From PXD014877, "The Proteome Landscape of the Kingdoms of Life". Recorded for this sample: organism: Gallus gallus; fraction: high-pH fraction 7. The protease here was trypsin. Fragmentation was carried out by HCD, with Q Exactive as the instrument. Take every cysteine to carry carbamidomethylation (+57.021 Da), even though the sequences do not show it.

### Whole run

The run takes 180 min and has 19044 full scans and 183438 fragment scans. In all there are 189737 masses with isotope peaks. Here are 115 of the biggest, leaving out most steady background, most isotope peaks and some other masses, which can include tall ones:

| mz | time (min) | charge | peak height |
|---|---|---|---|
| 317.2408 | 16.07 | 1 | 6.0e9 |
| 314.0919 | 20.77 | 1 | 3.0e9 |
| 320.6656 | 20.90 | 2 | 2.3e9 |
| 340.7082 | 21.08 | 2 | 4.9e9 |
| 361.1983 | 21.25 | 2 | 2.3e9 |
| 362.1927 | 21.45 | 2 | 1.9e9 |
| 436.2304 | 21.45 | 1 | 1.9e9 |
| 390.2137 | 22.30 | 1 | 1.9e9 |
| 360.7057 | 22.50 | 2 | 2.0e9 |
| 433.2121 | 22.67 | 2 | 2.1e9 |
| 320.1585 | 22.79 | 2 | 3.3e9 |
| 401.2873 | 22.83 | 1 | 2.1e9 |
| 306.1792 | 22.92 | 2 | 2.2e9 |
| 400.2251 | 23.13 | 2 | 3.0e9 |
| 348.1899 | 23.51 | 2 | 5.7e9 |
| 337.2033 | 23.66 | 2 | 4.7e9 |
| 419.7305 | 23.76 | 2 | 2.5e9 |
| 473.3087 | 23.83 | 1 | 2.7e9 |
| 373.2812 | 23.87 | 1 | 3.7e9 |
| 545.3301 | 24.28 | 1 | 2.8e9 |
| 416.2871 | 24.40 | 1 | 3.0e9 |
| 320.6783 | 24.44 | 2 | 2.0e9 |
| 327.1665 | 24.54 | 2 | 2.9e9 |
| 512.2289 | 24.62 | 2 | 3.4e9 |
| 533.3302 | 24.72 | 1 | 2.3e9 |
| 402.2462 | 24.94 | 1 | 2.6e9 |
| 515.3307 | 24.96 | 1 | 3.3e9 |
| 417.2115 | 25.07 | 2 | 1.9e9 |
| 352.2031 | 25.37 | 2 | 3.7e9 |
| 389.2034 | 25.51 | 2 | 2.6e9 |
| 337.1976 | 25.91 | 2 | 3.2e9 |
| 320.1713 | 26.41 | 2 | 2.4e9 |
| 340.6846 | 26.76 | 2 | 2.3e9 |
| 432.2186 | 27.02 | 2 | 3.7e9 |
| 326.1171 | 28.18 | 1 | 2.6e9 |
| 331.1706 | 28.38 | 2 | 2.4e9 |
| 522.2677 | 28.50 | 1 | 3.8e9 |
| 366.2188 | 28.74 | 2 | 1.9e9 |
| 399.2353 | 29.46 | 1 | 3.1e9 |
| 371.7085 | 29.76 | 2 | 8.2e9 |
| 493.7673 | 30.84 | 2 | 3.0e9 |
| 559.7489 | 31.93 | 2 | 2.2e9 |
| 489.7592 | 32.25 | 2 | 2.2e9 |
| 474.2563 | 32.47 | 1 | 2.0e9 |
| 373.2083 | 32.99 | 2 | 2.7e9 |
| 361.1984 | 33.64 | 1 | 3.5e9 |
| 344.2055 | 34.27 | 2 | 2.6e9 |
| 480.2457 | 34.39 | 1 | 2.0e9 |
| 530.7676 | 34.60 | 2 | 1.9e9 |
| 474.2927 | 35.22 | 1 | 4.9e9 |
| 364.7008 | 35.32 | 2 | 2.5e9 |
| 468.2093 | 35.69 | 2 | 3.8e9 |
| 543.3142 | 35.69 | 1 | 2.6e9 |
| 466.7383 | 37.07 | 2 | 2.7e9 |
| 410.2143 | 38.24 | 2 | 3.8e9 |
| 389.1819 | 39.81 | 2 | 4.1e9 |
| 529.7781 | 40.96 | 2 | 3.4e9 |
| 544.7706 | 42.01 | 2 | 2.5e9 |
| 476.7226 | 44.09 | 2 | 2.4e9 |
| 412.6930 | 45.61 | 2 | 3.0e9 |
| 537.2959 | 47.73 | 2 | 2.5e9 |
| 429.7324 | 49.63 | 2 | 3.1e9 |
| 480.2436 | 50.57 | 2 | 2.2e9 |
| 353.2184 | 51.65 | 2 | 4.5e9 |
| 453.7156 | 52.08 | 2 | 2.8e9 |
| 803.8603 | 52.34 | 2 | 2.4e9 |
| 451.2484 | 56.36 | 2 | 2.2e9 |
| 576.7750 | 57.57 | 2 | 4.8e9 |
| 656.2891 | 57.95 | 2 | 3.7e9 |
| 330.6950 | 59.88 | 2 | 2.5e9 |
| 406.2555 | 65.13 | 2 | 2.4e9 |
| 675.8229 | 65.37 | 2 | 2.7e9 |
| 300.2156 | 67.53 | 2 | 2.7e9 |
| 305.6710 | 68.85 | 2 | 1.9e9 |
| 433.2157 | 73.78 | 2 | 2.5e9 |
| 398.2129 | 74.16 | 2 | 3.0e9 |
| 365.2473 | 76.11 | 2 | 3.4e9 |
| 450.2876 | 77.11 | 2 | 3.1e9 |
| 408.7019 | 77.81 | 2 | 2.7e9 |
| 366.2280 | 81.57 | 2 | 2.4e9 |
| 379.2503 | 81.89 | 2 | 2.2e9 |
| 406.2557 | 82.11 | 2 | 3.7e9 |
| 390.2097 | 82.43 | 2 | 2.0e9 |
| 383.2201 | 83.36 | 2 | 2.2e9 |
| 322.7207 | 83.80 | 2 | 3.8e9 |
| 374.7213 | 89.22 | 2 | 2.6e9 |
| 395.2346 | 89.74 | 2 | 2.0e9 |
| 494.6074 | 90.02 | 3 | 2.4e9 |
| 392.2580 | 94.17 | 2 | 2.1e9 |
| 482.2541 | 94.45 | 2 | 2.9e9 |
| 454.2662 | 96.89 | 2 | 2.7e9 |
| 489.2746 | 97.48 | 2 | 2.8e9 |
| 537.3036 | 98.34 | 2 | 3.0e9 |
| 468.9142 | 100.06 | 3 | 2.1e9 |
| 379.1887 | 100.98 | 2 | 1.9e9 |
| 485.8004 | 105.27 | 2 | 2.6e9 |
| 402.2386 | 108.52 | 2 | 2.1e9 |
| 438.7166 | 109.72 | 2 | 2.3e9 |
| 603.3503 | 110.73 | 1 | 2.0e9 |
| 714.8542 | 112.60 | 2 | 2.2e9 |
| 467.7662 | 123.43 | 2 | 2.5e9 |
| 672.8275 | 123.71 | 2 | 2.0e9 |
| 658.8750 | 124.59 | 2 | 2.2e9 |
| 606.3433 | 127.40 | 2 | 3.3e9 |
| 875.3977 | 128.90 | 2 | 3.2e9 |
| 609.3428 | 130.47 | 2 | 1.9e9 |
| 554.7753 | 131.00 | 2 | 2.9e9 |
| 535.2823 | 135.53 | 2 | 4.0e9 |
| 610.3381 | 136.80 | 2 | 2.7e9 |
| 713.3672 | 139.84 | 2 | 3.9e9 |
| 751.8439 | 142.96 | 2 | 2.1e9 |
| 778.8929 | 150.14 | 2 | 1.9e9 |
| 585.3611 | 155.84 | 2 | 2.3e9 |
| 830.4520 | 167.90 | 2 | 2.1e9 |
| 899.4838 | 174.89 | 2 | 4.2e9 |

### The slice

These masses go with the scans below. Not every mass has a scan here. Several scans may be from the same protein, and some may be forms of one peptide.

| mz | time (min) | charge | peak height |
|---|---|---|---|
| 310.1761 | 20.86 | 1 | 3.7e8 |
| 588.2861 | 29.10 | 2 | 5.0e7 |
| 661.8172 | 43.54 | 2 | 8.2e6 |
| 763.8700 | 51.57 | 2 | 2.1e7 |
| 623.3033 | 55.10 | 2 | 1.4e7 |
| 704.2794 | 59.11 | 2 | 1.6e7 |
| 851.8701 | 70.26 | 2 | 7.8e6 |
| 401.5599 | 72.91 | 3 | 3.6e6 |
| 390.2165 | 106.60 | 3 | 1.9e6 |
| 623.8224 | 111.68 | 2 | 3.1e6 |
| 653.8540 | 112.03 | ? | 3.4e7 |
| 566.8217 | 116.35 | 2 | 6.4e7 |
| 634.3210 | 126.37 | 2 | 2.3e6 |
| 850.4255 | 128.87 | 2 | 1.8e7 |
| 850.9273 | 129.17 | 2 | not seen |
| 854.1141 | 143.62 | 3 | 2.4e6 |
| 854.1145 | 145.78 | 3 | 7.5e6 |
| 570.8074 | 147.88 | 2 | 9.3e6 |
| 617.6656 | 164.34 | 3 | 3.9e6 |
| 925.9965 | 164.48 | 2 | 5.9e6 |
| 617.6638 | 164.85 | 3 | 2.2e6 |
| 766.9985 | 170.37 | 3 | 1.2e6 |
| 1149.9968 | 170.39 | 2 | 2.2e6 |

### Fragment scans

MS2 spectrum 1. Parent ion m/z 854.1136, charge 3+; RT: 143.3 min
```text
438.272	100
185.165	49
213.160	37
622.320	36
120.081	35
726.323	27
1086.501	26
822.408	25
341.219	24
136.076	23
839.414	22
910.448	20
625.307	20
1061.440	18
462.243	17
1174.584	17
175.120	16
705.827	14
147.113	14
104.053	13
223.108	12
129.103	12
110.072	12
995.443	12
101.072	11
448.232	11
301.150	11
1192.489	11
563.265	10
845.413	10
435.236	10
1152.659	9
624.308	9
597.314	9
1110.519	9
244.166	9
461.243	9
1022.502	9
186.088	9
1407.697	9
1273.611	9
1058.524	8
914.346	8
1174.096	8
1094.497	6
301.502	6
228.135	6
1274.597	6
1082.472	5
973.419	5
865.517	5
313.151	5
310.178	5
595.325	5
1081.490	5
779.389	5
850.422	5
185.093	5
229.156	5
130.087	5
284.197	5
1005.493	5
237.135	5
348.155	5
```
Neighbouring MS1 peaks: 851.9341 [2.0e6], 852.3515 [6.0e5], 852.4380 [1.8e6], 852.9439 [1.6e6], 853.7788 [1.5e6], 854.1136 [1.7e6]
Top hit: LVACAQN(+0.98)GHEVNLSSLNLTVPPPK selected as M+1, moderate / LVACAQNGHEVN(+0.98)LSSLNLTVPPPK selected as M+1, very low
Source protein: Epidermal growth factor receptor substrate 15-like 1 (EPS15L1, A0A8V1AID8)
Interpreted peaks under the best match: 438.272 [y4], 185.165 [a2], 213.160 [b2], 341.219 [y3], 147.113 [y1], 129.103 [y1-H2O], 110.072 [Imm-H], 101.072 [Imm-Q], 1152.659 [y11], 244.166 [y2], 1174.096 [y22²⁺], 865.517 [y8], 130.087 [y1-NH3], 284.197 [b3]

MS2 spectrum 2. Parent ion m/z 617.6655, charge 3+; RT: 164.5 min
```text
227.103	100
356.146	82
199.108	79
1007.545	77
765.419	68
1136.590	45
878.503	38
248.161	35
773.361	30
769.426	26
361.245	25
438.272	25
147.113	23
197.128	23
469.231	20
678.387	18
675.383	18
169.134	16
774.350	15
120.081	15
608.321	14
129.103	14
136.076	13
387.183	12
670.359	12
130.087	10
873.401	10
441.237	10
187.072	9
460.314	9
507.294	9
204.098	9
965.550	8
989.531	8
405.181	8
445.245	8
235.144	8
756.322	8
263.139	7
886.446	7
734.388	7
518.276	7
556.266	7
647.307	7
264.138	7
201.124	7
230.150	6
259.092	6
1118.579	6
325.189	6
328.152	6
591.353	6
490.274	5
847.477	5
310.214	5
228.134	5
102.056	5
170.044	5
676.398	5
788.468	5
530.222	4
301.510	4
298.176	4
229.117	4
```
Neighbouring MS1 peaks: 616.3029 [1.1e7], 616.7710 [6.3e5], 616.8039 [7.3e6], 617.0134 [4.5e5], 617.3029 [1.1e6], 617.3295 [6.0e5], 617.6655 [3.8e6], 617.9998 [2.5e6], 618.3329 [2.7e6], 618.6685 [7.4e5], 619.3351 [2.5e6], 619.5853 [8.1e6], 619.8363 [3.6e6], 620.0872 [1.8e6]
Top hit: TPVFPGAVPVLPAS(+79.97)PPPK, very high
Source protein: Epidermal growth factor receptor substrate 15-like 1 (EPS15L1, A0A8V1AID8)
Interpreted peaks: 199.108 [b2], 773.361 [y7], 769.426 [b8], 438.272 [y4], 147.113 [y1], 675.383 [y7-H3PO4], 120.081 [Imm-F], 129.103 [y1-H2O], 387.183 [y7²⁺], 670.359 [b7], 130.087 [y1-NH3], 507.294 [y5-H3PO4], 965.550 [b10], 445.245 [b4], 886.446 [y8], 325.189 [internal PGAV], 310.214 [internal PVL], 228.134 [internal GAV], 788.468 [y8-H3PO4], 298.176 [b3]

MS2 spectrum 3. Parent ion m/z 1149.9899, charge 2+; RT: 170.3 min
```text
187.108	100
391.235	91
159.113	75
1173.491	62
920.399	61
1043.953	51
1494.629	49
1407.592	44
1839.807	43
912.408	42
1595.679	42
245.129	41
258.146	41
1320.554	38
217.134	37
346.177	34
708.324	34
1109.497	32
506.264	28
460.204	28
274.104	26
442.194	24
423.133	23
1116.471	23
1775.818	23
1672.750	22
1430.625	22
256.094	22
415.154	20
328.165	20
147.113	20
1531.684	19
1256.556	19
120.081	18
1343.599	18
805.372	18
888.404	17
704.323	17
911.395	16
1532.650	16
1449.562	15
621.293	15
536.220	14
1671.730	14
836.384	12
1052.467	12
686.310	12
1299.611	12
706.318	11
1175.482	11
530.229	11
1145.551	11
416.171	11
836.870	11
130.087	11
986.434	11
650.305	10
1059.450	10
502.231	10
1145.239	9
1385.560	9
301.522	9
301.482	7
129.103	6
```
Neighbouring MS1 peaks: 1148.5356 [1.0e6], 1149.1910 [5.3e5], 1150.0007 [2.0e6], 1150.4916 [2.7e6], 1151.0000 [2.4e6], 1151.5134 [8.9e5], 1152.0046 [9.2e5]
Top hit: SVASDPFTSSFGGM(+15.99)GFSDDPFK, high
Source protein: Epidermal growth factor receptor substrate 15-like 1 (EPS15L1, A0A8V1AID8)
Interpreted peaks: 187.108 [b2], 391.235 [y3], 159.113 [a2], 1173.491 [y11], 920.399 [y17²⁺], 1494.629 [y14], 1407.592 [y13], 1839.807 [y17], 912.408 [y8], 1595.679 [y15], 245.129 [internal PF], 258.146 [b3], 1320.554 [y12], 217.134 [internal PF-CO], 346.177 [internal PFT], 708.324 [y6], 1109.497 [y11-CH4SO], 506.264 [y4], 460.204 [b5], 274.104 [internal ASD], 442.194 [b5-H2O], 1116.471 [y10], 1430.625 [y14-CH4SO], 256.094 [internal ASD-H2O], 328.165 [internal PFT-H2O], 147.113 [y1], 1531.684 [y15-CH4SO], 1256.556 [y12-CH4SO], 120.081 [Imm-F], 1343.599 [y13-CH4SO], 805.372 [b8], 888.404 [y17-CH4SO²⁺], 704.323 [b7], 911.395 [y17-H2O²⁺], 621.293 [y5], 1052.467 [y10-CH4SO], 686.310 [b7-H2O], 130.087 [y1-NH3], 1059.450 [y9], 129.103 [y1-H2O]

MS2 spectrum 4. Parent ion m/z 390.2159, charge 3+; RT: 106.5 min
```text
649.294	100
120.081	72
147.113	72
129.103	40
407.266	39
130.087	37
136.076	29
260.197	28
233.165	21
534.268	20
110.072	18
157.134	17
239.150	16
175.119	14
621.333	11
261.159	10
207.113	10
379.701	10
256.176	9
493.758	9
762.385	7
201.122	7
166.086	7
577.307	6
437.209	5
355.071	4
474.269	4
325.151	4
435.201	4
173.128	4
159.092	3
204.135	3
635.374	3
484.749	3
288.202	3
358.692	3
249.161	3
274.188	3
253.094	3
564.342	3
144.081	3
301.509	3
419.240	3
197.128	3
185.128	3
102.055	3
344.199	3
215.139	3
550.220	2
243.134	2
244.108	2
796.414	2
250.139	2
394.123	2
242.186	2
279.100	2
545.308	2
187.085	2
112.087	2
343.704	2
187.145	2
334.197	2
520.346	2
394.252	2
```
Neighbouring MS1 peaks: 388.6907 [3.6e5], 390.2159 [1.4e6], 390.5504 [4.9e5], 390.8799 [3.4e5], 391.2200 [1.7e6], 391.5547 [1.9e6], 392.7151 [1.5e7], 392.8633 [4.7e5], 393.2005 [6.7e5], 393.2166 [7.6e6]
Top hit: VRYDDIFLK, very high
Source protein: Epidermal growth factor receptor substrate 15-like 1 (EPS15L1, A0A8V1AID8)
Interpreted peaks: 649.294 [b5], 120.081 [b2-NH3²⁺], 147.113 [y1], 129.103 [y1-H2O], 407.266 [y3], 130.087 [y1-NH3], 136.076 [Imm-Y], 260.197 [y2], 233.165 [internal IF-CO], 534.268 [b4], 239.150 [b2-NH3], 261.159 [internal IF], 256.176 [b2], 762.385 [b6], 325.151 [b5²⁺], 435.201 [internal RYD], 204.135 [y3²⁺], 635.374 [y5], 419.240 [b3], 394.123 [internal YDD], 242.186 [y2-H2O], 279.100 [internal YD], 112.087 [Imm-R-NH3], 520.346 [y4]

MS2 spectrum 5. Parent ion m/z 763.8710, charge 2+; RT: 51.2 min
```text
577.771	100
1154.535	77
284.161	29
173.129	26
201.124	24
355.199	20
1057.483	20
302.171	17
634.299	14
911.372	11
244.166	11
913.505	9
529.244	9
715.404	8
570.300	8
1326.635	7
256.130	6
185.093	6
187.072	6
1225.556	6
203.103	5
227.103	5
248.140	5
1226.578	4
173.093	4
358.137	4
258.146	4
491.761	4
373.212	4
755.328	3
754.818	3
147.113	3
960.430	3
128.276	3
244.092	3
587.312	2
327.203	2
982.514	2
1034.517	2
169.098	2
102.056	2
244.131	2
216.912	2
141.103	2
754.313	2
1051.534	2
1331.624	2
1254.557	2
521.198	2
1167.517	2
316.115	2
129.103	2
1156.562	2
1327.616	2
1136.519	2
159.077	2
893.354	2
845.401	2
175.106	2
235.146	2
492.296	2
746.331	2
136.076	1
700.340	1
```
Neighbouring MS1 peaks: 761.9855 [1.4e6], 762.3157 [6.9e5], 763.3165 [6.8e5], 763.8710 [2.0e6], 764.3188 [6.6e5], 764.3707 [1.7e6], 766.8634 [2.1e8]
Top hit: SITAPPDEEQSQPK, very high
Source protein: Sorting nexin 20 (SNX20, A0A8V0ZSH7)
Interpreted peaks: 577.771 [y10²⁺], 1154.535 [y10], 284.161 [b3-H2O], 173.129 [a2], 201.124 [b2], 355.199 [b4-H2O], 1057.483 [y9], 302.171 [b3], 244.166 [y2], 529.244 [y9²⁺], 173.093 [internal TA], 373.212 [b4], 147.113 [y1], 960.430 [y8], 587.312 [y5], 169.098 [internal AP], 102.056 [Imm-E], 141.103 [internal AP-CO], 129.103 [y1-H2O], 1136.519 [y10-H2O], 845.401 [y7]

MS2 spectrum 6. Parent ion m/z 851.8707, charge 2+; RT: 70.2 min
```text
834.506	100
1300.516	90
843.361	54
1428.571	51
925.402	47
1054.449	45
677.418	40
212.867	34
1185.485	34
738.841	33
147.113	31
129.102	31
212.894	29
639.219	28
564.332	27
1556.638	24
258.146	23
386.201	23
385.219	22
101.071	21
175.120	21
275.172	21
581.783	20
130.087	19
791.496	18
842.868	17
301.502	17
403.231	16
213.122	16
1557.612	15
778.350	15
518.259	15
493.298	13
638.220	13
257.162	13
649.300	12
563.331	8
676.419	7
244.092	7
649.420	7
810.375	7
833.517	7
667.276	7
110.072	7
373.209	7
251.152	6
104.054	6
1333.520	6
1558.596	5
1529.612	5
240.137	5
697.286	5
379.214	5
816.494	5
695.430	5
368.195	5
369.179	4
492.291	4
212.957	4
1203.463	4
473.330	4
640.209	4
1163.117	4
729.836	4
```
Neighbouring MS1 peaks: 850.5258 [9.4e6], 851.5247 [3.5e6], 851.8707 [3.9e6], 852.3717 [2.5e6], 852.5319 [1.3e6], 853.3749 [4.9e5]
Top hit: (-17.03)-QDAQDRLDEMDQQK, very high
Source protein: Epidermal growth factor receptor substrate 15-like 1 (EPS15L1, A0A8V1AID8)
Interpreted peaks: 1300.516 [b11], 843.361 [p-NH3²⁺], 1428.571 [b12], 925.402 [b8], 1054.449 [b9], 1185.485 [b10], 738.841 [y12²⁺], 147.113 [y1], 129.102 [y1-H2O], 1556.638 [b13], 258.146 [y2-NH3], 386.201 [y3-NH3], 385.219 [y3-H2O], 101.071 [Imm-Q], 275.172 [y2], 581.783 [y9²⁺], 130.087 [y1-NH3], 842.868 [p-H2O²⁺], 403.231 [y3], 778.350 [y6], 518.259 [y4], 257.162 [y2-H2O], 649.300 [y5], 244.092 [internal QD], 810.375 [b7], 104.054 [Imm-M], 697.286 [b6], 729.836 [y12-H2O²⁺]

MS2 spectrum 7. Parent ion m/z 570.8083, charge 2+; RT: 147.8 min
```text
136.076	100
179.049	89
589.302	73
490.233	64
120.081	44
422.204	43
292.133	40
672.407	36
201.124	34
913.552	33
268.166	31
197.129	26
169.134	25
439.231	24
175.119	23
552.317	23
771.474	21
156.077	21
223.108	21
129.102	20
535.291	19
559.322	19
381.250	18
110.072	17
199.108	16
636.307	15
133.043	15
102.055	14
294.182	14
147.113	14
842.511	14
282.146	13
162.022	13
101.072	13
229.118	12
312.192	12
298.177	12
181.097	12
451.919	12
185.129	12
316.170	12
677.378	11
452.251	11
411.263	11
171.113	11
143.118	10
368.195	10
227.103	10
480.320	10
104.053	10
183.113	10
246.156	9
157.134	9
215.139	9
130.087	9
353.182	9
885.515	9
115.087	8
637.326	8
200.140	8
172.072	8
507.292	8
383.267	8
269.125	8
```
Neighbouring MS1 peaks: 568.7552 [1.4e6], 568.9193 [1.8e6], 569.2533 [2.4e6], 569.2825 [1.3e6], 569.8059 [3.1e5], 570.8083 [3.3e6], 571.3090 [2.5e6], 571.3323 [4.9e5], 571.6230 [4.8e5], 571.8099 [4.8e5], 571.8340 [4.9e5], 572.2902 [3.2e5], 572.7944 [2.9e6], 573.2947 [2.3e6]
Top hit: GNPVAIVPTLC, very high
Source protein: Sorting nexin 20 (SNX20, A0A8V0ZSH7)
Interpreted peaks: 179.049 [y1], 589.302 [y5], 490.233 [y4], 422.204 [b5-NH3], 292.133 [y2], 268.166 [internal PVA], 439.231 [b5], 552.317 [b6], 535.291 [b6-NH3], 381.250 [internal PVAI], 133.043 [Imm-C(cam)], 294.182 [internal PTL-H2O], 312.192 [internal PTL], 298.177 [internal VPT], 411.263 [internal IVPT], 368.195 [b4], 480.320 [internal PVAIV], 172.072 [b2], 383.267 [internal VAIV], 269.125 [b3]

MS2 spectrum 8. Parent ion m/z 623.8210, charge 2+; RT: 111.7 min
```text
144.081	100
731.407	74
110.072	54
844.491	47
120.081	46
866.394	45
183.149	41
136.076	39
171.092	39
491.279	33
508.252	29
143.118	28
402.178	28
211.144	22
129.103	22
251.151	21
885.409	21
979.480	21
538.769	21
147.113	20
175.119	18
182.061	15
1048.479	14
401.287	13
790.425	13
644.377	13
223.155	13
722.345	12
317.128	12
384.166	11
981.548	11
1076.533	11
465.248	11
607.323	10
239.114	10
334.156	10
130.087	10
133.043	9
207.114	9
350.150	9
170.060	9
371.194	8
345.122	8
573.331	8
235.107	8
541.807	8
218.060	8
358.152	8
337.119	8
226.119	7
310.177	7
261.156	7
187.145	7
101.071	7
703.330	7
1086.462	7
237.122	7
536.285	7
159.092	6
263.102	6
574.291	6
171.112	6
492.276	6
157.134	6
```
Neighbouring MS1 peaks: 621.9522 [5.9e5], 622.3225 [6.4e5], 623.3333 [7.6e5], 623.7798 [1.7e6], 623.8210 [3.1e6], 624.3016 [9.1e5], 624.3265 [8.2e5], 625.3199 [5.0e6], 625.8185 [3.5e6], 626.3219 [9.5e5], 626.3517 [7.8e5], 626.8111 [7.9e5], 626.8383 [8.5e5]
Top hit: GIPLYETYYK, very high
Source protein: Epidermal growth factor receptor substrate 15-like 1 (EPS15L1, A0A8V1AID8)
Interpreted peaks: 866.394 [y6], 136.076 [Imm-Y], 143.118 [a2], 129.103 [y1-H2O], 979.480 [y7], 538.769 [y8²⁺], 147.113 [y1], 1076.533 [y8], 130.087 [y1-NH3], 310.177 [y2], 703.330 [y5], 574.291 [y4], 171.112 [b2]

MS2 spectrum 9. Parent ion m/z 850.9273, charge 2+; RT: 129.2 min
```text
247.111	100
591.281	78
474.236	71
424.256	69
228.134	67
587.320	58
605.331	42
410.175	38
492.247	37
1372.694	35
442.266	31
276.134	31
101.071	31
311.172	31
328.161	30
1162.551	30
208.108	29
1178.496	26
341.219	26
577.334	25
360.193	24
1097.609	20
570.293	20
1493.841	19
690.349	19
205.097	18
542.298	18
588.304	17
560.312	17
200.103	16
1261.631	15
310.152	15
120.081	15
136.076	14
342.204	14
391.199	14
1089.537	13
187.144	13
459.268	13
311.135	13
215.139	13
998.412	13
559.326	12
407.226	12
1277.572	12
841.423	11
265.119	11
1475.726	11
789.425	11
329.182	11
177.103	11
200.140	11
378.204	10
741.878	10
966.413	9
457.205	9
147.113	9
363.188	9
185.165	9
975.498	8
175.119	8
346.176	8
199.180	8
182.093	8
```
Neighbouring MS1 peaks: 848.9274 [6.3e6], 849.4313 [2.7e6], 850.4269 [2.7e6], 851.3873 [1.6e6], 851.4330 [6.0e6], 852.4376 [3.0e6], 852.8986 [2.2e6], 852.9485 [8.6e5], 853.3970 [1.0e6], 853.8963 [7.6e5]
Top hit: QAQPSVNWVVPMSEK selected as M+1, very high
Source protein: Epidermal growth factor receptor substrate 15-like 1 (EPS15L1, A0A8V1AID8)
Interpreted peaks: 591.281 [y5], 1372.694 [y12], 101.071 [a1], 328.161 [b3], 690.349 [y6], 200.103 [b2], 310.152 [b3-H2O], 1089.537 [y9], 311.135 [b3-NH3], 841.423 [p-H2O²⁺], 789.425 [y7], 741.878 [y13-H2O²⁺], 147.113 [y1], 363.188 [y3], 975.498 [y8], 182.093 [b2-H2O]

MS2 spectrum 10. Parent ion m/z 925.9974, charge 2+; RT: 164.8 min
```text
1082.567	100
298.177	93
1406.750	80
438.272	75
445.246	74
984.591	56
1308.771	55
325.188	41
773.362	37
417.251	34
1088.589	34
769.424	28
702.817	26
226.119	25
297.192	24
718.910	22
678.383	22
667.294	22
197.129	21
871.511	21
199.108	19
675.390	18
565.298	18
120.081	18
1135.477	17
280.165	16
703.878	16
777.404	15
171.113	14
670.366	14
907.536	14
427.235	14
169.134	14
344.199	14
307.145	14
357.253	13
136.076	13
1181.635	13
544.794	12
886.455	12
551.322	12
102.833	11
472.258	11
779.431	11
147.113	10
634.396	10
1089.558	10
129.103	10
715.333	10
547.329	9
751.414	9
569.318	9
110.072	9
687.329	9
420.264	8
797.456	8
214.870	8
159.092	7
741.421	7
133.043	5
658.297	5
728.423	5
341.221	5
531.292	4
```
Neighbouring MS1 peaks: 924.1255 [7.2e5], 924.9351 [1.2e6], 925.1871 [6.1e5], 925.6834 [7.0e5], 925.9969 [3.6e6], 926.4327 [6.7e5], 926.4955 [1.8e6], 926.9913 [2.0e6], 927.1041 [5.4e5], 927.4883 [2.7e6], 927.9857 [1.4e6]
Same neutral mass as scan 2, at another charge and at about the same time. Shared peaks include that scan's b2, b3, b4, b8, y1, y4 and y7.
Top hit: TPVFPGAVPVLPAS(+79.97)PPPK, high
Source protein: Epidermal growth factor receptor substrate 15-like 1 (EPS15L1, A0A8V1AID8)
Interpreted peaks: 1082.567 [y10], 298.177 [b3], 1406.750 [y14], 438.272 [y4], 445.246 [b4], 984.591 [y10-H3PO4], 1308.771 [y14-H3PO4], 325.188 [internal PGAV], 773.362 [y7], 417.251 [a4], 769.424 [b8], 226.119 [internal PGA], 197.129 [internal PV], 199.108 [b2], 675.390 [y7-H3PO4], 120.081 [Imm-F], 280.165 [b3-H2O], 703.878 [y14²⁺], 171.113 [a2], 427.235 [b4-H2O], 169.134 [internal PV-CO], 344.199 [internal PVF], 1181.635 [y11], 147.113 [y1], 129.103 [y1-H2O], 751.414 [b8-H2O], 420.264 [y4-H2O], 658.297 [y6-H2O], 728.423 [y15-H3PO4²⁺], 341.221 [y3]

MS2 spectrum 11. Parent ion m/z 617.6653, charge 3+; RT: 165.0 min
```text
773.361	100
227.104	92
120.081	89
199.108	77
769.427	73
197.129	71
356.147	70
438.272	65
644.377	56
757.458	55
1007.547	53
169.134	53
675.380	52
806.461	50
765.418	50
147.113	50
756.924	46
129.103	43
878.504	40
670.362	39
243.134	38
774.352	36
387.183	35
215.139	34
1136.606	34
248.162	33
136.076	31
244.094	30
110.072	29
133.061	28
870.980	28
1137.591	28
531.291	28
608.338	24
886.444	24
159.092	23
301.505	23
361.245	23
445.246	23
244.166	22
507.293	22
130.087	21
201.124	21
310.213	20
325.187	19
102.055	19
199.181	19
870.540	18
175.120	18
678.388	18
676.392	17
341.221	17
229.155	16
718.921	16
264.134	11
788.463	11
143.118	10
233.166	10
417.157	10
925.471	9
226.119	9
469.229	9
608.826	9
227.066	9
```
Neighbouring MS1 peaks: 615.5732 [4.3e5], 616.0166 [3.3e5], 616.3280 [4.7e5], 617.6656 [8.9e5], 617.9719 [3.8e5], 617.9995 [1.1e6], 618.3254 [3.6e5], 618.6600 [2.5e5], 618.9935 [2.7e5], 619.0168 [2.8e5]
Same precursor as scan 2. Recurring here: scan 2's b4, b7, b8, y1, y4, y7, y7²⁺ and y8.
Top hit: TPVFPGAVPVLPAS(+79.97)PPPK, very high
Source protein: Epidermal growth factor receptor substrate 15-like 1 (EPS15L1, A0A8V1AID8)
Interpreted peaks: 773.361 [y7], 120.081 [Imm-F], 199.108 [b2], 769.427 [b8], 438.272 [y4], 675.380 [y7-H3PO4], 147.113 [y1], 129.103 [y1-H2O], 670.362 [b7], 387.183 [y7²⁺], 886.444 [y8], 445.246 [b4], 244.166 [y2], 507.293 [y5-H3PO4], 130.087 [y1-NH3], 310.213 [internal PVL], 325.187 [internal PGAV], 341.221 [y3], 788.463 [y8-H3PO4], 226.119 [internal PGA]

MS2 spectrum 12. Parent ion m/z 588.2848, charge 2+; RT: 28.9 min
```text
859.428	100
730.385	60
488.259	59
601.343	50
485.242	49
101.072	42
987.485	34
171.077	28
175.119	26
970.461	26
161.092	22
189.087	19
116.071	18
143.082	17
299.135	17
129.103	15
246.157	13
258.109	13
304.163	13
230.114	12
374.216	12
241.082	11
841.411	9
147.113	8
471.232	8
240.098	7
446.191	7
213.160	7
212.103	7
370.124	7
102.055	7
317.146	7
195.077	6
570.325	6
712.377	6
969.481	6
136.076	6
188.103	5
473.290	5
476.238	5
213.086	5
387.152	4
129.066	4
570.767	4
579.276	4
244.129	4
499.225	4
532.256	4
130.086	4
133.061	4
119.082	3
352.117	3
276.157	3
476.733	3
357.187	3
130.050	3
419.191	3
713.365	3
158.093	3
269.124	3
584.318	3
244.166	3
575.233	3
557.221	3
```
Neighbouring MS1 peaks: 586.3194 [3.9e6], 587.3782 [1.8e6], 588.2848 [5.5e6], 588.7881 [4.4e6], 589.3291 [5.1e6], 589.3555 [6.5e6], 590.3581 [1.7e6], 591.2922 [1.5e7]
Top hit: STQEEINQAR, very high
Source protein: Epidermal growth factor receptor substrate 15-like 1 (EPS15L1, A0A8V1AID8)
Interpreted peaks: 859.428 [y7], 730.385 [y6], 488.259 [y4], 601.343 [y5], 485.242 [y8-H2O²⁺], 101.072 [Imm-Q], 987.485 [y8], 171.077 [b2-H2O], 175.119 [y1], 970.461 [y8-NH3], 161.092 [a2], 189.087 [b2], 299.135 [b3-H2O], 246.157 [y2], 258.109 [internal QE], 230.114 [internal TQ], 374.216 [y3], 841.411 [y7-H2O], 471.232 [y4-NH3], 240.098 [internal QE-H2O], 446.191 [b4], 212.103 [internal TQ-H2O], 102.055 [Imm-E], 317.146 [b3], 712.377 [y6-H2O], 969.481 [y8-H2O], 387.152 [internal QEE], 357.187 [y3-NH3], 713.365 [y6-NH3], 158.093 [y1-NH3], 584.318 [y5-NH3], 575.233 [b5], 557.221 [b5-H2O]

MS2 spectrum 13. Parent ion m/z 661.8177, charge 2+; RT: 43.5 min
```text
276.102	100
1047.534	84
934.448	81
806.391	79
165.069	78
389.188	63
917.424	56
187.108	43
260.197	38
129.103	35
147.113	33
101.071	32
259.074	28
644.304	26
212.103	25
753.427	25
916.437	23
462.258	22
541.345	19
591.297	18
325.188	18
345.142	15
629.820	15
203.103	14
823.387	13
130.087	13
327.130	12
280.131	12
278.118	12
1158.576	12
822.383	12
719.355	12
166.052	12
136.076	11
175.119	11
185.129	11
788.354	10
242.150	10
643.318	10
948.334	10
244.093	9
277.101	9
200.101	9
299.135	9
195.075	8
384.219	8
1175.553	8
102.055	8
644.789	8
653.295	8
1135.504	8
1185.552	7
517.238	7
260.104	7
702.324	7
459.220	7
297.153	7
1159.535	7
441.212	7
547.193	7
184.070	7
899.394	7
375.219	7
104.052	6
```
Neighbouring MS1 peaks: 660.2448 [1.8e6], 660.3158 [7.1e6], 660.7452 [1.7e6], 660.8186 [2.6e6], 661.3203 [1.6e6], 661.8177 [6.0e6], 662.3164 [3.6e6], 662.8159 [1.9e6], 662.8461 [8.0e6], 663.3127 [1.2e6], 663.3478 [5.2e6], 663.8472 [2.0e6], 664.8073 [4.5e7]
Top hit: M(+15.99)QIQSQESDLK, very high
Source protein: Epidermal growth factor receptor substrate 15-like 1 (EPS15L1, A0A8V1AID8)
Interpreted peaks: 276.102 [b2], 1047.534 [y9], 934.448 [y8], 806.391 [y7], 389.188 [b3], 917.424 [y8-NH3], 260.197 [y2], 129.103 [y1-H2O], 147.113 [y1], 101.071 [Imm-Q], 259.074 [b2-NH3], 212.103 [b2-CH4SO], 916.437 [y8-H2O], 462.258 [y4], 591.297 [y5], 325.188 [b3-CH4SO], 345.142 [internal SQE], 629.820 [p-CH4SO²⁺], 130.087 [y1-NH3], 327.130 [internal SQE-H2O], 1158.576 [y10-NH3], 719.355 [y6], 242.150 [internal QI], 102.055 [Imm-E], 653.295 [p-NH3²⁺], 517.238 [b4], 702.324 [y6-NH3], 459.220 [y8-NH3²⁺], 375.219 [y3], 104.052 [Imm-M]

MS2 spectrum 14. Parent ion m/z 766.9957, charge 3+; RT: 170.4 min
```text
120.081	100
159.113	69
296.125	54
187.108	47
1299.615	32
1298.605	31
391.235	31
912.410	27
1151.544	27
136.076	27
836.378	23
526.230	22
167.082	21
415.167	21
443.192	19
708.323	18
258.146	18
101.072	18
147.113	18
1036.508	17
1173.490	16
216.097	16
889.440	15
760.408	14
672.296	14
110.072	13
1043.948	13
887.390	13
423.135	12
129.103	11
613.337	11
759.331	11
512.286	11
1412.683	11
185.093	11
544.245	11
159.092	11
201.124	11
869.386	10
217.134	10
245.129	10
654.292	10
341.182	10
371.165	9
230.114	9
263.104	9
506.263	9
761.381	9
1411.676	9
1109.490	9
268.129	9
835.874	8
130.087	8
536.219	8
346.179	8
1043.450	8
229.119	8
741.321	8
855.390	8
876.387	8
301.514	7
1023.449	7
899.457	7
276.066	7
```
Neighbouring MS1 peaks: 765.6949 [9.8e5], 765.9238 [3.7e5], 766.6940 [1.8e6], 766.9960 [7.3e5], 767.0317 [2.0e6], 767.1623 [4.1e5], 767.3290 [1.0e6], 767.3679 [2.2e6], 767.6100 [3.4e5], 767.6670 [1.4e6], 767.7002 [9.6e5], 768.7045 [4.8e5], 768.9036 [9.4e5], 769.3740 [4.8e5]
Same neutral mass as scan 3, in a different charge state and at about the same time. Recurring here: that scan's b2, b3, y1, y3, y4, y6, y8 and y11.
Top hit: SVASDPFTSSFGGM(+15.99)GFSDDPFK, high
Source protein: Epidermal growth factor receptor substrate 15-like 1 (EPS15L1, A0A8V1AID8)
Interpreted peaks: 120.081 [Imm-F], 159.113 [a2], 187.108 [b2], 391.235 [y3], 912.410 [y8], 708.323 [y6], 258.146 [b3], 147.113 [y1], 1173.490 [y11], 129.103 [y1-H2O], 506.263 [y4], 1109.490 [y11-CH4SO], 130.087 [y1-NH3], 346.179 [internal PFT], 855.390 [y7]

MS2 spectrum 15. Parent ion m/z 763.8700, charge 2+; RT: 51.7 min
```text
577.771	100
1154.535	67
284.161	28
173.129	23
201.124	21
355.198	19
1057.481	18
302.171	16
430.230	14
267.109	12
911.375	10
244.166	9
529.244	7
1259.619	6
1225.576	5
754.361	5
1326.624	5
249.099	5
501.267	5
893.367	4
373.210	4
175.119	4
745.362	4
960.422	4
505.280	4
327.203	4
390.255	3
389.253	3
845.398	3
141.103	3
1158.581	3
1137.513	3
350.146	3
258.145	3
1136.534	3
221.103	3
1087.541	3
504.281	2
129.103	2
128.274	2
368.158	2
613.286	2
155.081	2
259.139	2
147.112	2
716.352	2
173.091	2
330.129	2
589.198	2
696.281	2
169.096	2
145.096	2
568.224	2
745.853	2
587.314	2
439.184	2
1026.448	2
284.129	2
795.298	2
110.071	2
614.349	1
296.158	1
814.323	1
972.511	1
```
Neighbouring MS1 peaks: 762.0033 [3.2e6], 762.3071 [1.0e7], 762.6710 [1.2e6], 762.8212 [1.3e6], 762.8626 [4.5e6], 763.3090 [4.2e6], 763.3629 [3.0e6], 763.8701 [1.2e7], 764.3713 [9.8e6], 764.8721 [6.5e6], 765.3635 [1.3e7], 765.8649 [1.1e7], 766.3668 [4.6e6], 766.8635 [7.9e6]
Same precursor as scan 5. The peaks in common include scan 5's y2, y5, y7, y8, y9, y9²⁺, y10 and y10²⁺.
Top hit: SITAPPDEEQSQPK, very high
Source protein: Sorting nexin 20 (SNX20, A0A8V0ZSH7)
Interpreted peaks: 577.771 [y10²⁺], 1154.535 [y10], 284.161 [b3-H2O], 173.129 [a2], 201.124 [b2], 355.198 [b4-H2O], 1057.481 [y9], 302.171 [b3], 244.166 [y2], 529.244 [y9²⁺], 1225.576 [y11], 1326.624 [y12], 373.210 [b4], 960.422 [y8], 845.398 [y7], 141.103 [internal AP-CO], 1137.513 [b11-H2O], 1136.534 [y10-H2O], 129.103 [y1-H2O], 613.286 [y11²⁺], 155.081 [internal TA-H2O], 147.112 [y1], 716.352 [y6], 173.091 [internal TA], 696.281 [internal PPDEEQ], 169.096 [internal AP], 145.096 [internal TA-CO], 568.224 [internal PPDEE], 587.314 [y5], 439.184 [internal PPDE]

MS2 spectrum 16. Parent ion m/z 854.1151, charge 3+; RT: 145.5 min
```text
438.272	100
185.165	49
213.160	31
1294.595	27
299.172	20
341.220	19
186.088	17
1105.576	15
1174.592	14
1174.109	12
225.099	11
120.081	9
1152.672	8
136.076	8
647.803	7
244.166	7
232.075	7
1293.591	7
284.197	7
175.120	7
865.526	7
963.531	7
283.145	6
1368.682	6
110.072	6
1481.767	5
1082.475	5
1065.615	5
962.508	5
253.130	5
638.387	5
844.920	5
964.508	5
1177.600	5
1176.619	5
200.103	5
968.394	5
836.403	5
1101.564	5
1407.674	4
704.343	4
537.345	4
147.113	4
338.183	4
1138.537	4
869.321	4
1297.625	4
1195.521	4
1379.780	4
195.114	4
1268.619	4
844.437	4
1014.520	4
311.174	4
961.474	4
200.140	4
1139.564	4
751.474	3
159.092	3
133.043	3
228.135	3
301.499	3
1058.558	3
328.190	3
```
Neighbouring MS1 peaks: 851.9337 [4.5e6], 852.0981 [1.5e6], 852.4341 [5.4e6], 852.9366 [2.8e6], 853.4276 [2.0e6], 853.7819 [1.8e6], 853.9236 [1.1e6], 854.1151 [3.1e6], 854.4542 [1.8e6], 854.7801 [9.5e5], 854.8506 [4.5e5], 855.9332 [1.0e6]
Top hit: LVACAQN(+0.98)GHEVNLSSLNLTVPPPK selected as M+1, moderate / LVACAQNGHEVN(+0.98)LSSLNLTVPPPK selected as M+1, very low
Source protein: Epidermal growth factor receptor substrate 15-like 1 (EPS15L1, A0A8V1AID8)
Interpreted peaks under the best match: 438.272 [y4], 185.165 [a2], 213.160 [b2], 1294.595 [b12], 341.220 [y3], 1174.109 [y22²⁺], 1152.672 [y11], 647.803 [b12²⁺], 244.166 [y2], 232.075 [internal AC], 284.197 [b3], 865.526 [y8], 110.072 [Imm-H], 1065.615 [y10], 638.387 [y6], 200.103 [internal AQ], 1101.564 [b21-NH3²⁺], 1407.674 [b13], 704.343 [b13²⁺], 537.345 [y5], 147.113 [y1], 1379.780 [y13], 195.114 [internal PP], 1014.520 [y19-NH3²⁺], 961.474 [b18²⁺], 200.140 [internal NL-CO], 751.474 [y7], 133.043 [Imm-C(cam)], 228.135 [internal NL], 1058.558 [y20²⁺]

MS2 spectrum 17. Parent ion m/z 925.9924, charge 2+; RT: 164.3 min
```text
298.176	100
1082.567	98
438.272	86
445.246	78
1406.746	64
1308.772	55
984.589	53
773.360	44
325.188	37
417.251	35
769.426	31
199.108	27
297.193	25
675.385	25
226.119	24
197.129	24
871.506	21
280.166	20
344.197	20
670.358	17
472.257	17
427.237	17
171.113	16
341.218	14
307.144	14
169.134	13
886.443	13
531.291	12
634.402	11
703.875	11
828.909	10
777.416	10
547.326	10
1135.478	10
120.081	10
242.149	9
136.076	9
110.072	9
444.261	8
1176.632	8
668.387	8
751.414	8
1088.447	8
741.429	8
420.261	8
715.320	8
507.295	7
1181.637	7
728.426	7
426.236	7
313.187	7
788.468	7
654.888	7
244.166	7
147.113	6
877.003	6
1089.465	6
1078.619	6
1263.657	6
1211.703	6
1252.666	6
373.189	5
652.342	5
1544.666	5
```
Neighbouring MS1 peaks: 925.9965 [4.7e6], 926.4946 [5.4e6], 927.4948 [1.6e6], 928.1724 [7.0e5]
Same neutral mass as scan 11, in a different charge state. Recurring here: scan 11's b7, b8, y1, y2, y3, y4, y7 and y8.
Top hit: TPVFPGAVPVLPAS(+79.97)PPPK, very high
Source protein: Epidermal growth factor receptor substrate 15-like 1 (EPS15L1, A0A8V1AID8)
Interpreted peaks: 298.176 [b3], 1082.567 [y10], 438.272 [y4], 445.246 [b4], 1406.746 [y14], 1308.772 [y14-H3PO4], 984.589 [y10-H3PO4], 773.360 [y7], 325.188 [internal PGAV], 417.251 [a4], 769.426 [b8], 199.108 [b2], 675.385 [y7-H3PO4], 226.119 [internal PGA], 197.129 [internal PV], 280.166 [b3-H2O], 344.197 [internal PVF], 670.358 [b7], 427.237 [b4-H2O], 171.113 [a2], 341.218 [y3], 169.134 [internal PV-CO], 886.443 [y8], 703.875 [y14²⁺], 777.416 [y15²⁺], 120.081 [Imm-F], 751.414 [b8-H2O], 741.429 [a8], 420.261 [y4-H2O], 507.295 [y5-H3PO4], 1181.637 [y11], 728.426 [y15-H3PO4²⁺], 788.468 [y8-H3PO4], 654.888 [y14-H3PO4²⁺], 244.166 [y2], 147.113 [y1], 877.003 [p-H3PO4²⁺], 1252.666 [y12], 373.189 [internal FPGA], 652.342 [b7-H2O]

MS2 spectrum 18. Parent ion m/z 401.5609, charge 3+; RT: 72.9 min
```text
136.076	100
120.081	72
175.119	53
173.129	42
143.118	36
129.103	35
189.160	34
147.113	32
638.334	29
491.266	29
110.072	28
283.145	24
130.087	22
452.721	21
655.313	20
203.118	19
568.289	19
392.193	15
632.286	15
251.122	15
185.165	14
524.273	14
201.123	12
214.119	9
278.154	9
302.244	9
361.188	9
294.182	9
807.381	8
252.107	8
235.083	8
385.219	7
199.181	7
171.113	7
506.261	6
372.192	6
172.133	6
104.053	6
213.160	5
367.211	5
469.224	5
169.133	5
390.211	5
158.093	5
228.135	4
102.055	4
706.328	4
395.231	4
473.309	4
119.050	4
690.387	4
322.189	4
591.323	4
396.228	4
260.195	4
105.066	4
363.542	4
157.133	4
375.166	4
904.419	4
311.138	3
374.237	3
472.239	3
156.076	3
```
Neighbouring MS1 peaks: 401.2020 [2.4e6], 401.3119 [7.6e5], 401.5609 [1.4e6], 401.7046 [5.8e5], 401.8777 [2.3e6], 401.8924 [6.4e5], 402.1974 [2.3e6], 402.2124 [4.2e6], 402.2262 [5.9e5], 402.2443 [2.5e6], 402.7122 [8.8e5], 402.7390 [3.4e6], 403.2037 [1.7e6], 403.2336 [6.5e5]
Top hit: NHLLDHVNLK, high
Source protein: Zinc finger and BTB domain containing 39 (ZBTB39, A0A8V1A4F6)
Interpreted peaks: 129.103 [y1-H2O], 147.113 [y1], 110.072 [Imm-H], 130.087 [y1-NH3], 252.107 [b2], 235.083 [b2-NH3], 473.309 [y4], 260.195 [y2], 363.542 [y9³⁺], 374.237 [y3], 472.239 [b8²⁺]

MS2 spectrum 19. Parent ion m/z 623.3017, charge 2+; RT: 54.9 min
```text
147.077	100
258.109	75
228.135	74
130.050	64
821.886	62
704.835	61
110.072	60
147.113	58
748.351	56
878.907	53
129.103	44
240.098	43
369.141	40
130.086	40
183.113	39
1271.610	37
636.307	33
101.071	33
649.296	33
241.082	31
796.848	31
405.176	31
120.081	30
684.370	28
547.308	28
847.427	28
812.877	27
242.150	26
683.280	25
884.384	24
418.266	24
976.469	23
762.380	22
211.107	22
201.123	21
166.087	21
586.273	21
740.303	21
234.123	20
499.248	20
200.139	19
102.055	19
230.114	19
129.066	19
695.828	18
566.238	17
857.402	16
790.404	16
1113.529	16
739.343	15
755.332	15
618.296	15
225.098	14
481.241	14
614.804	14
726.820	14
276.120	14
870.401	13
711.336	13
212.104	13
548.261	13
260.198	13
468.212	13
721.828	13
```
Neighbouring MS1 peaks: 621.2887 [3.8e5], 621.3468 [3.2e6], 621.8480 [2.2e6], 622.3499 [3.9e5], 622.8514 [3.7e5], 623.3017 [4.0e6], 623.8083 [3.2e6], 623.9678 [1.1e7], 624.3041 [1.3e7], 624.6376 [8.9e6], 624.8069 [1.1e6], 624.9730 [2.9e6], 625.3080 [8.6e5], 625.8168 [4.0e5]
Top hit: LQQEETQLEQ, very high
Source protein: Epidermal growth factor receptor substrate 15-like 1 (EPS15L1, A0A8V1AID8)
Interpreted peaks: 147.077 [y1], 258.109 [y2-H2O], 130.050 [y1-NH3], 101.071 [Imm-Q], 242.150 [b2], 499.248 [b4], 102.055 [Imm-E], 129.066 [y1-H2O], 857.402 [b7], 481.241 [b4-H2O], 276.120 [y2], 711.336 [b6-H2O]

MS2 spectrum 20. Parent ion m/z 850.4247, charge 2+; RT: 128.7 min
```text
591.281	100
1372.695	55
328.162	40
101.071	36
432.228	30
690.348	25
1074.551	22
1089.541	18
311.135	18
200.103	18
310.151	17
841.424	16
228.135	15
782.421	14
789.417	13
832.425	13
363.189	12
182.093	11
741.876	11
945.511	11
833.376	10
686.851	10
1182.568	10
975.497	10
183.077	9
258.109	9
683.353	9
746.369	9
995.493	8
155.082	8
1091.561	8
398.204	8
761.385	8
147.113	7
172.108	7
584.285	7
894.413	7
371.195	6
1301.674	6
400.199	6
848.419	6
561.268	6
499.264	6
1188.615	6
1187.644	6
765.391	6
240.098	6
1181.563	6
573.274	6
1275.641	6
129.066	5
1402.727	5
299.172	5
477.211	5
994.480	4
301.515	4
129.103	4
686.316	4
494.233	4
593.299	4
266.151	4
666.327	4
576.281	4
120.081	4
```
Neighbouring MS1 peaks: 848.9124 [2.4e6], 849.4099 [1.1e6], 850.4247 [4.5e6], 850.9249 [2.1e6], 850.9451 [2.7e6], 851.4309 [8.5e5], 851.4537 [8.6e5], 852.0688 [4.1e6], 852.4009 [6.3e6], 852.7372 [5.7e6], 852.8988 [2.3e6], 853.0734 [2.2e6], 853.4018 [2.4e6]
Top hit: QAQPSVNWVVPMSEK, very high
Source protein: Epidermal growth factor receptor substrate 15-like 1 (EPS15L1, A0A8V1AID8)
Interpreted peaks: 591.281 [y5], 1372.695 [y12], 328.162 [b3], 101.071 [a1], 690.348 [y6], 1089.541 [y9], 311.135 [b3-NH3], 200.103 [b2], 310.151 [b3-H2O], 841.424 [p-H2O²⁺], 789.417 [y7], 363.189 [y3], 182.093 [b2-H2O], 741.876 [y13-H2O²⁺], 686.851 [y12²⁺], 975.497 [y8], 183.077 [b2-NH3], 683.353 [internal PSVNWV], 1091.561 [b10-H2O], 398.204 [internal PSVN], 147.113 [y1], 172.108 [a2], 584.285 [internal PSVNW], 894.413 [b8-NH3], 400.199 [internal VNW], 499.264 [internal VNWV], 1188.615 [y10], 573.274 [y5-H2O], 1275.641 [y11], 129.103 [y1-H2O], 494.233 [y4], 593.299 [b6-H2O]

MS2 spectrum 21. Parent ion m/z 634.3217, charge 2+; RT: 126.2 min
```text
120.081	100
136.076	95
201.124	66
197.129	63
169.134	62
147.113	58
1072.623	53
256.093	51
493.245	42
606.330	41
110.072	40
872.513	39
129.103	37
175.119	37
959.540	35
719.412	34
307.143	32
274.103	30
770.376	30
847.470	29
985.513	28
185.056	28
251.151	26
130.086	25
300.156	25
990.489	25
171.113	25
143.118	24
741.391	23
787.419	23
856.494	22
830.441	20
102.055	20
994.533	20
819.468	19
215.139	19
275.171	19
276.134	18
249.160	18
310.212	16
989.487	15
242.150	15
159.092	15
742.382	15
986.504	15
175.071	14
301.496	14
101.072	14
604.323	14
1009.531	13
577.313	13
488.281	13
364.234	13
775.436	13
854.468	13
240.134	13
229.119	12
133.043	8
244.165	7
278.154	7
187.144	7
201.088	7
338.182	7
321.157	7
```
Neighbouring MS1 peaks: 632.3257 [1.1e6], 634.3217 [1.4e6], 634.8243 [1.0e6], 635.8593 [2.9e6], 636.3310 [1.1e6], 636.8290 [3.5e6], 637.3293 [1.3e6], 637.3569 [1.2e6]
Top hit: DSAFQIISVCK, very high
Source protein: Syntaxin binding protein 4 (STXBP4, A0A8V1AMR1)
Interpreted peaks: 120.081 [Imm-F], 147.113 [y1], 256.093 [b3-H2O], 493.245 [y4], 606.330 [y5], 129.103 [y1-H2O], 719.412 [y6], 307.143 [y2], 274.103 [b3], 847.470 [y7], 185.056 [b2-H2O], 130.086 [y1-NH3], 830.441 [y7-NH3], 994.533 [y8], 175.071 [a2], 101.072 [Imm-Q], 133.043 [Imm-C(cam)]

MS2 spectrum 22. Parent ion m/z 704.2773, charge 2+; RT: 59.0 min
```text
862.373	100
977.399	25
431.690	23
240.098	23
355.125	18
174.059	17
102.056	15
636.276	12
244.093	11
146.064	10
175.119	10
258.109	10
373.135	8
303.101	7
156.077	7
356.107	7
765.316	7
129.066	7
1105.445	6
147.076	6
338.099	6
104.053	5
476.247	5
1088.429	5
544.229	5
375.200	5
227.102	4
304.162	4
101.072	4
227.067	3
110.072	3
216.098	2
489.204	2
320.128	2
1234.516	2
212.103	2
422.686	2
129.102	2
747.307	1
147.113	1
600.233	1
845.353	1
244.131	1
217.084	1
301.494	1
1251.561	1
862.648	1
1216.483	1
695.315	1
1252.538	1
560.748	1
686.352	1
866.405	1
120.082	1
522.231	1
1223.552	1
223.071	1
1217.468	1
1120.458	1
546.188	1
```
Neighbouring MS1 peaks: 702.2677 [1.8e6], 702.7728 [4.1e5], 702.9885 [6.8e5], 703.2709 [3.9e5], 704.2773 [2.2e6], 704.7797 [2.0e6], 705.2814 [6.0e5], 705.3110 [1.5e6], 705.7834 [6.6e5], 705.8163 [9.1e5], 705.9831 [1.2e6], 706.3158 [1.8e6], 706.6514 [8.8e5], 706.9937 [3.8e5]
Top hit: (+42.01)-MEQDPECTAER, very high
Source protein: Sorting nexin 20 (SNX20, A0A8V0ZSH7)
Interpreted peaks: 862.373 [y7], 977.399 [y8], 431.690 [y7²⁺], 240.098 [internal EQ-H2O], 355.125 [internal EQD-H2O], 174.059 [b1], 102.056 [Imm-E], 636.276 [y5], 244.093 [internal QD], 146.064 [a1], 175.119 [y1], 258.109 [internal EQ], 373.135 [internal EQD], 303.101 [b2], 765.316 [y6], 104.053 [Imm-M], 476.247 [y4], 1088.429 [y9-NH3], 544.229 [y9-H2O²⁺], 375.200 [y3], 227.102 [internal PE], 304.162 [y2], 101.072 [Imm-Q], 216.098 [internal QD-CO], 489.204 [y8²⁺], 422.686 [y7-H2O²⁺], 747.307 [y6-H2O], 845.353 [y7-NH3], 1216.483 [y10-H2O], 1217.468 [y10-NH3], 546.188 [b4]

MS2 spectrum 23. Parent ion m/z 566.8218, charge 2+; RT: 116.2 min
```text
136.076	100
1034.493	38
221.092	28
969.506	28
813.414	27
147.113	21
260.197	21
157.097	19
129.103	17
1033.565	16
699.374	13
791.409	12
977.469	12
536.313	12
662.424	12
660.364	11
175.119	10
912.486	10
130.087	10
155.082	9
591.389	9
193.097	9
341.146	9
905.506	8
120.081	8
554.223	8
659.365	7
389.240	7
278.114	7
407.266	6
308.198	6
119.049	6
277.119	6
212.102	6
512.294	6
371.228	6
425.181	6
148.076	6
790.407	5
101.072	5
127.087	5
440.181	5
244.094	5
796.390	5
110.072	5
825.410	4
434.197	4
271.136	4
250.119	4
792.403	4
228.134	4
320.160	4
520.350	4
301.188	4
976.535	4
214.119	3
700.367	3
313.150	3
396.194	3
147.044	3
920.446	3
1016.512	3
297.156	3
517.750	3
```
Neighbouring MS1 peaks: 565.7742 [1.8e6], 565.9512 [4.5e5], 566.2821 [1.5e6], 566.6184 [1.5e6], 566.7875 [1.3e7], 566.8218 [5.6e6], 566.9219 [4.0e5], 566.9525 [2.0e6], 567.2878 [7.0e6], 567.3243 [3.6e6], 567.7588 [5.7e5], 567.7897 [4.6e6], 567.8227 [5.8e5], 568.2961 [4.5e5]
Top hit: VGANEAALFLK, very high
Source protein: Epidermal growth factor receptor substrate 15-like 1 (EPS15L1, A0A8V1AID8)
Interpreted peaks: 969.506 [b10-NH3], 147.113 [y1], 260.197 [y2], 157.097 [b2], 129.103 [a2], 1033.565 [y10], 662.424 [y6], 130.087 [y1-NH3], 591.389 [y5], 905.506 [y8], 120.081 [Imm-F], 407.266 [y3], 228.134 [b3], 520.350 [y4]

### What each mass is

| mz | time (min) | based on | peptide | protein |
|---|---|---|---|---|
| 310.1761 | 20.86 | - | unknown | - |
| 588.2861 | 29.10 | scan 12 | STQEEINQAR | EPS15L1 |
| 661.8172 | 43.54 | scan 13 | M(+15.99)QIQSQESDLK | EPS15L1 |
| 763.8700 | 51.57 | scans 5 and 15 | SITAPPDEEQSQPK | SNX20 |
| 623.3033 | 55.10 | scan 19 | LQQEETQLEQ | EPS15L1 |
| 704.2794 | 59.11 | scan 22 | (+42.01)-MEQDPECTAER | SNX20 |
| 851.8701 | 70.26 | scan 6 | (-17.03)-QDAQDRLDEMDQQK | EPS15L1 |
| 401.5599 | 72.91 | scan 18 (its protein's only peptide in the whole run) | NHLLDHVNLK | ZBTB39 (rests on one peptide) |
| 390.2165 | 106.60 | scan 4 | VRYDDIFLK | EPS15L1 |
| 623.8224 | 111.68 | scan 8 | GIPLYETYYK | EPS15L1 |
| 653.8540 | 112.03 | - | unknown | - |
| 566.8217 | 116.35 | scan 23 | VGANEAALFLK | EPS15L1 |
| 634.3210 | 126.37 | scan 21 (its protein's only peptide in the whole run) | DSAFQIISVCK | STXBP4 (rests on one peptide) |
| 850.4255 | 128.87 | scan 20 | QAQPSVNWVVPMSEK | EPS15L1 |
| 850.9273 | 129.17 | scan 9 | QAQPSVNWVVPMSEK selected as M+1 | EPS15L1 |
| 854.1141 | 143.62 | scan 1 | LVACAQN(+0.98)GHEVNLSSLNLTVPPPK selected as M+1 (uncertain) | EPS15L1 |
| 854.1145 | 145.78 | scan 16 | LVACAQN(+0.98)GHEVNLSSLNLTVPPPK selected as M+1 (uncertain) | EPS15L1 |
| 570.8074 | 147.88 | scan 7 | GNPVAIVPTLC | SNX20 |
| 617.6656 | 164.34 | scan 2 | TPVFPGAVPVLPAS(+79.97)PPPK | EPS15L1 |
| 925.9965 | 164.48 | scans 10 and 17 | TPVFPGAVPVLPAS(+79.97)PPPK | EPS15L1 |
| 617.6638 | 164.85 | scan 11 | TPVFPGAVPVLPAS(+79.97)PPPK | EPS15L1 |
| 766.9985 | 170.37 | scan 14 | SVASDPFTSSFGGM(+15.99)GFSDDPFK | EPS15L1 |
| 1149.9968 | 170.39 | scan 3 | SVASDPFTSSFGGM(+15.99)GFSDDPFK | EPS15L1 |

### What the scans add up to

- Scans 1, 2, 3, 4, 6, 8, 9, 10, 11, 12, 13, 14, 16, 17, 19, 20 and 23: 11 peptides of Epidermal growth factor receptor substrate 15-like 1 (EPS15L1, A0A8V1AID8). These scans cover residues 14-23, 33-43, 78-101, 216-233, 262-285, 443-456, 482-492, 508-517, 535-544 and 751-772 of its 919 residues.
- Scans 5, 7, 15 and 22: 3 peptides of Sorting nexin 20 (SNX20, A0A8V0ZSH7). These scans cover residues 1-11, 24-37 and 233-243 of its 328 residues.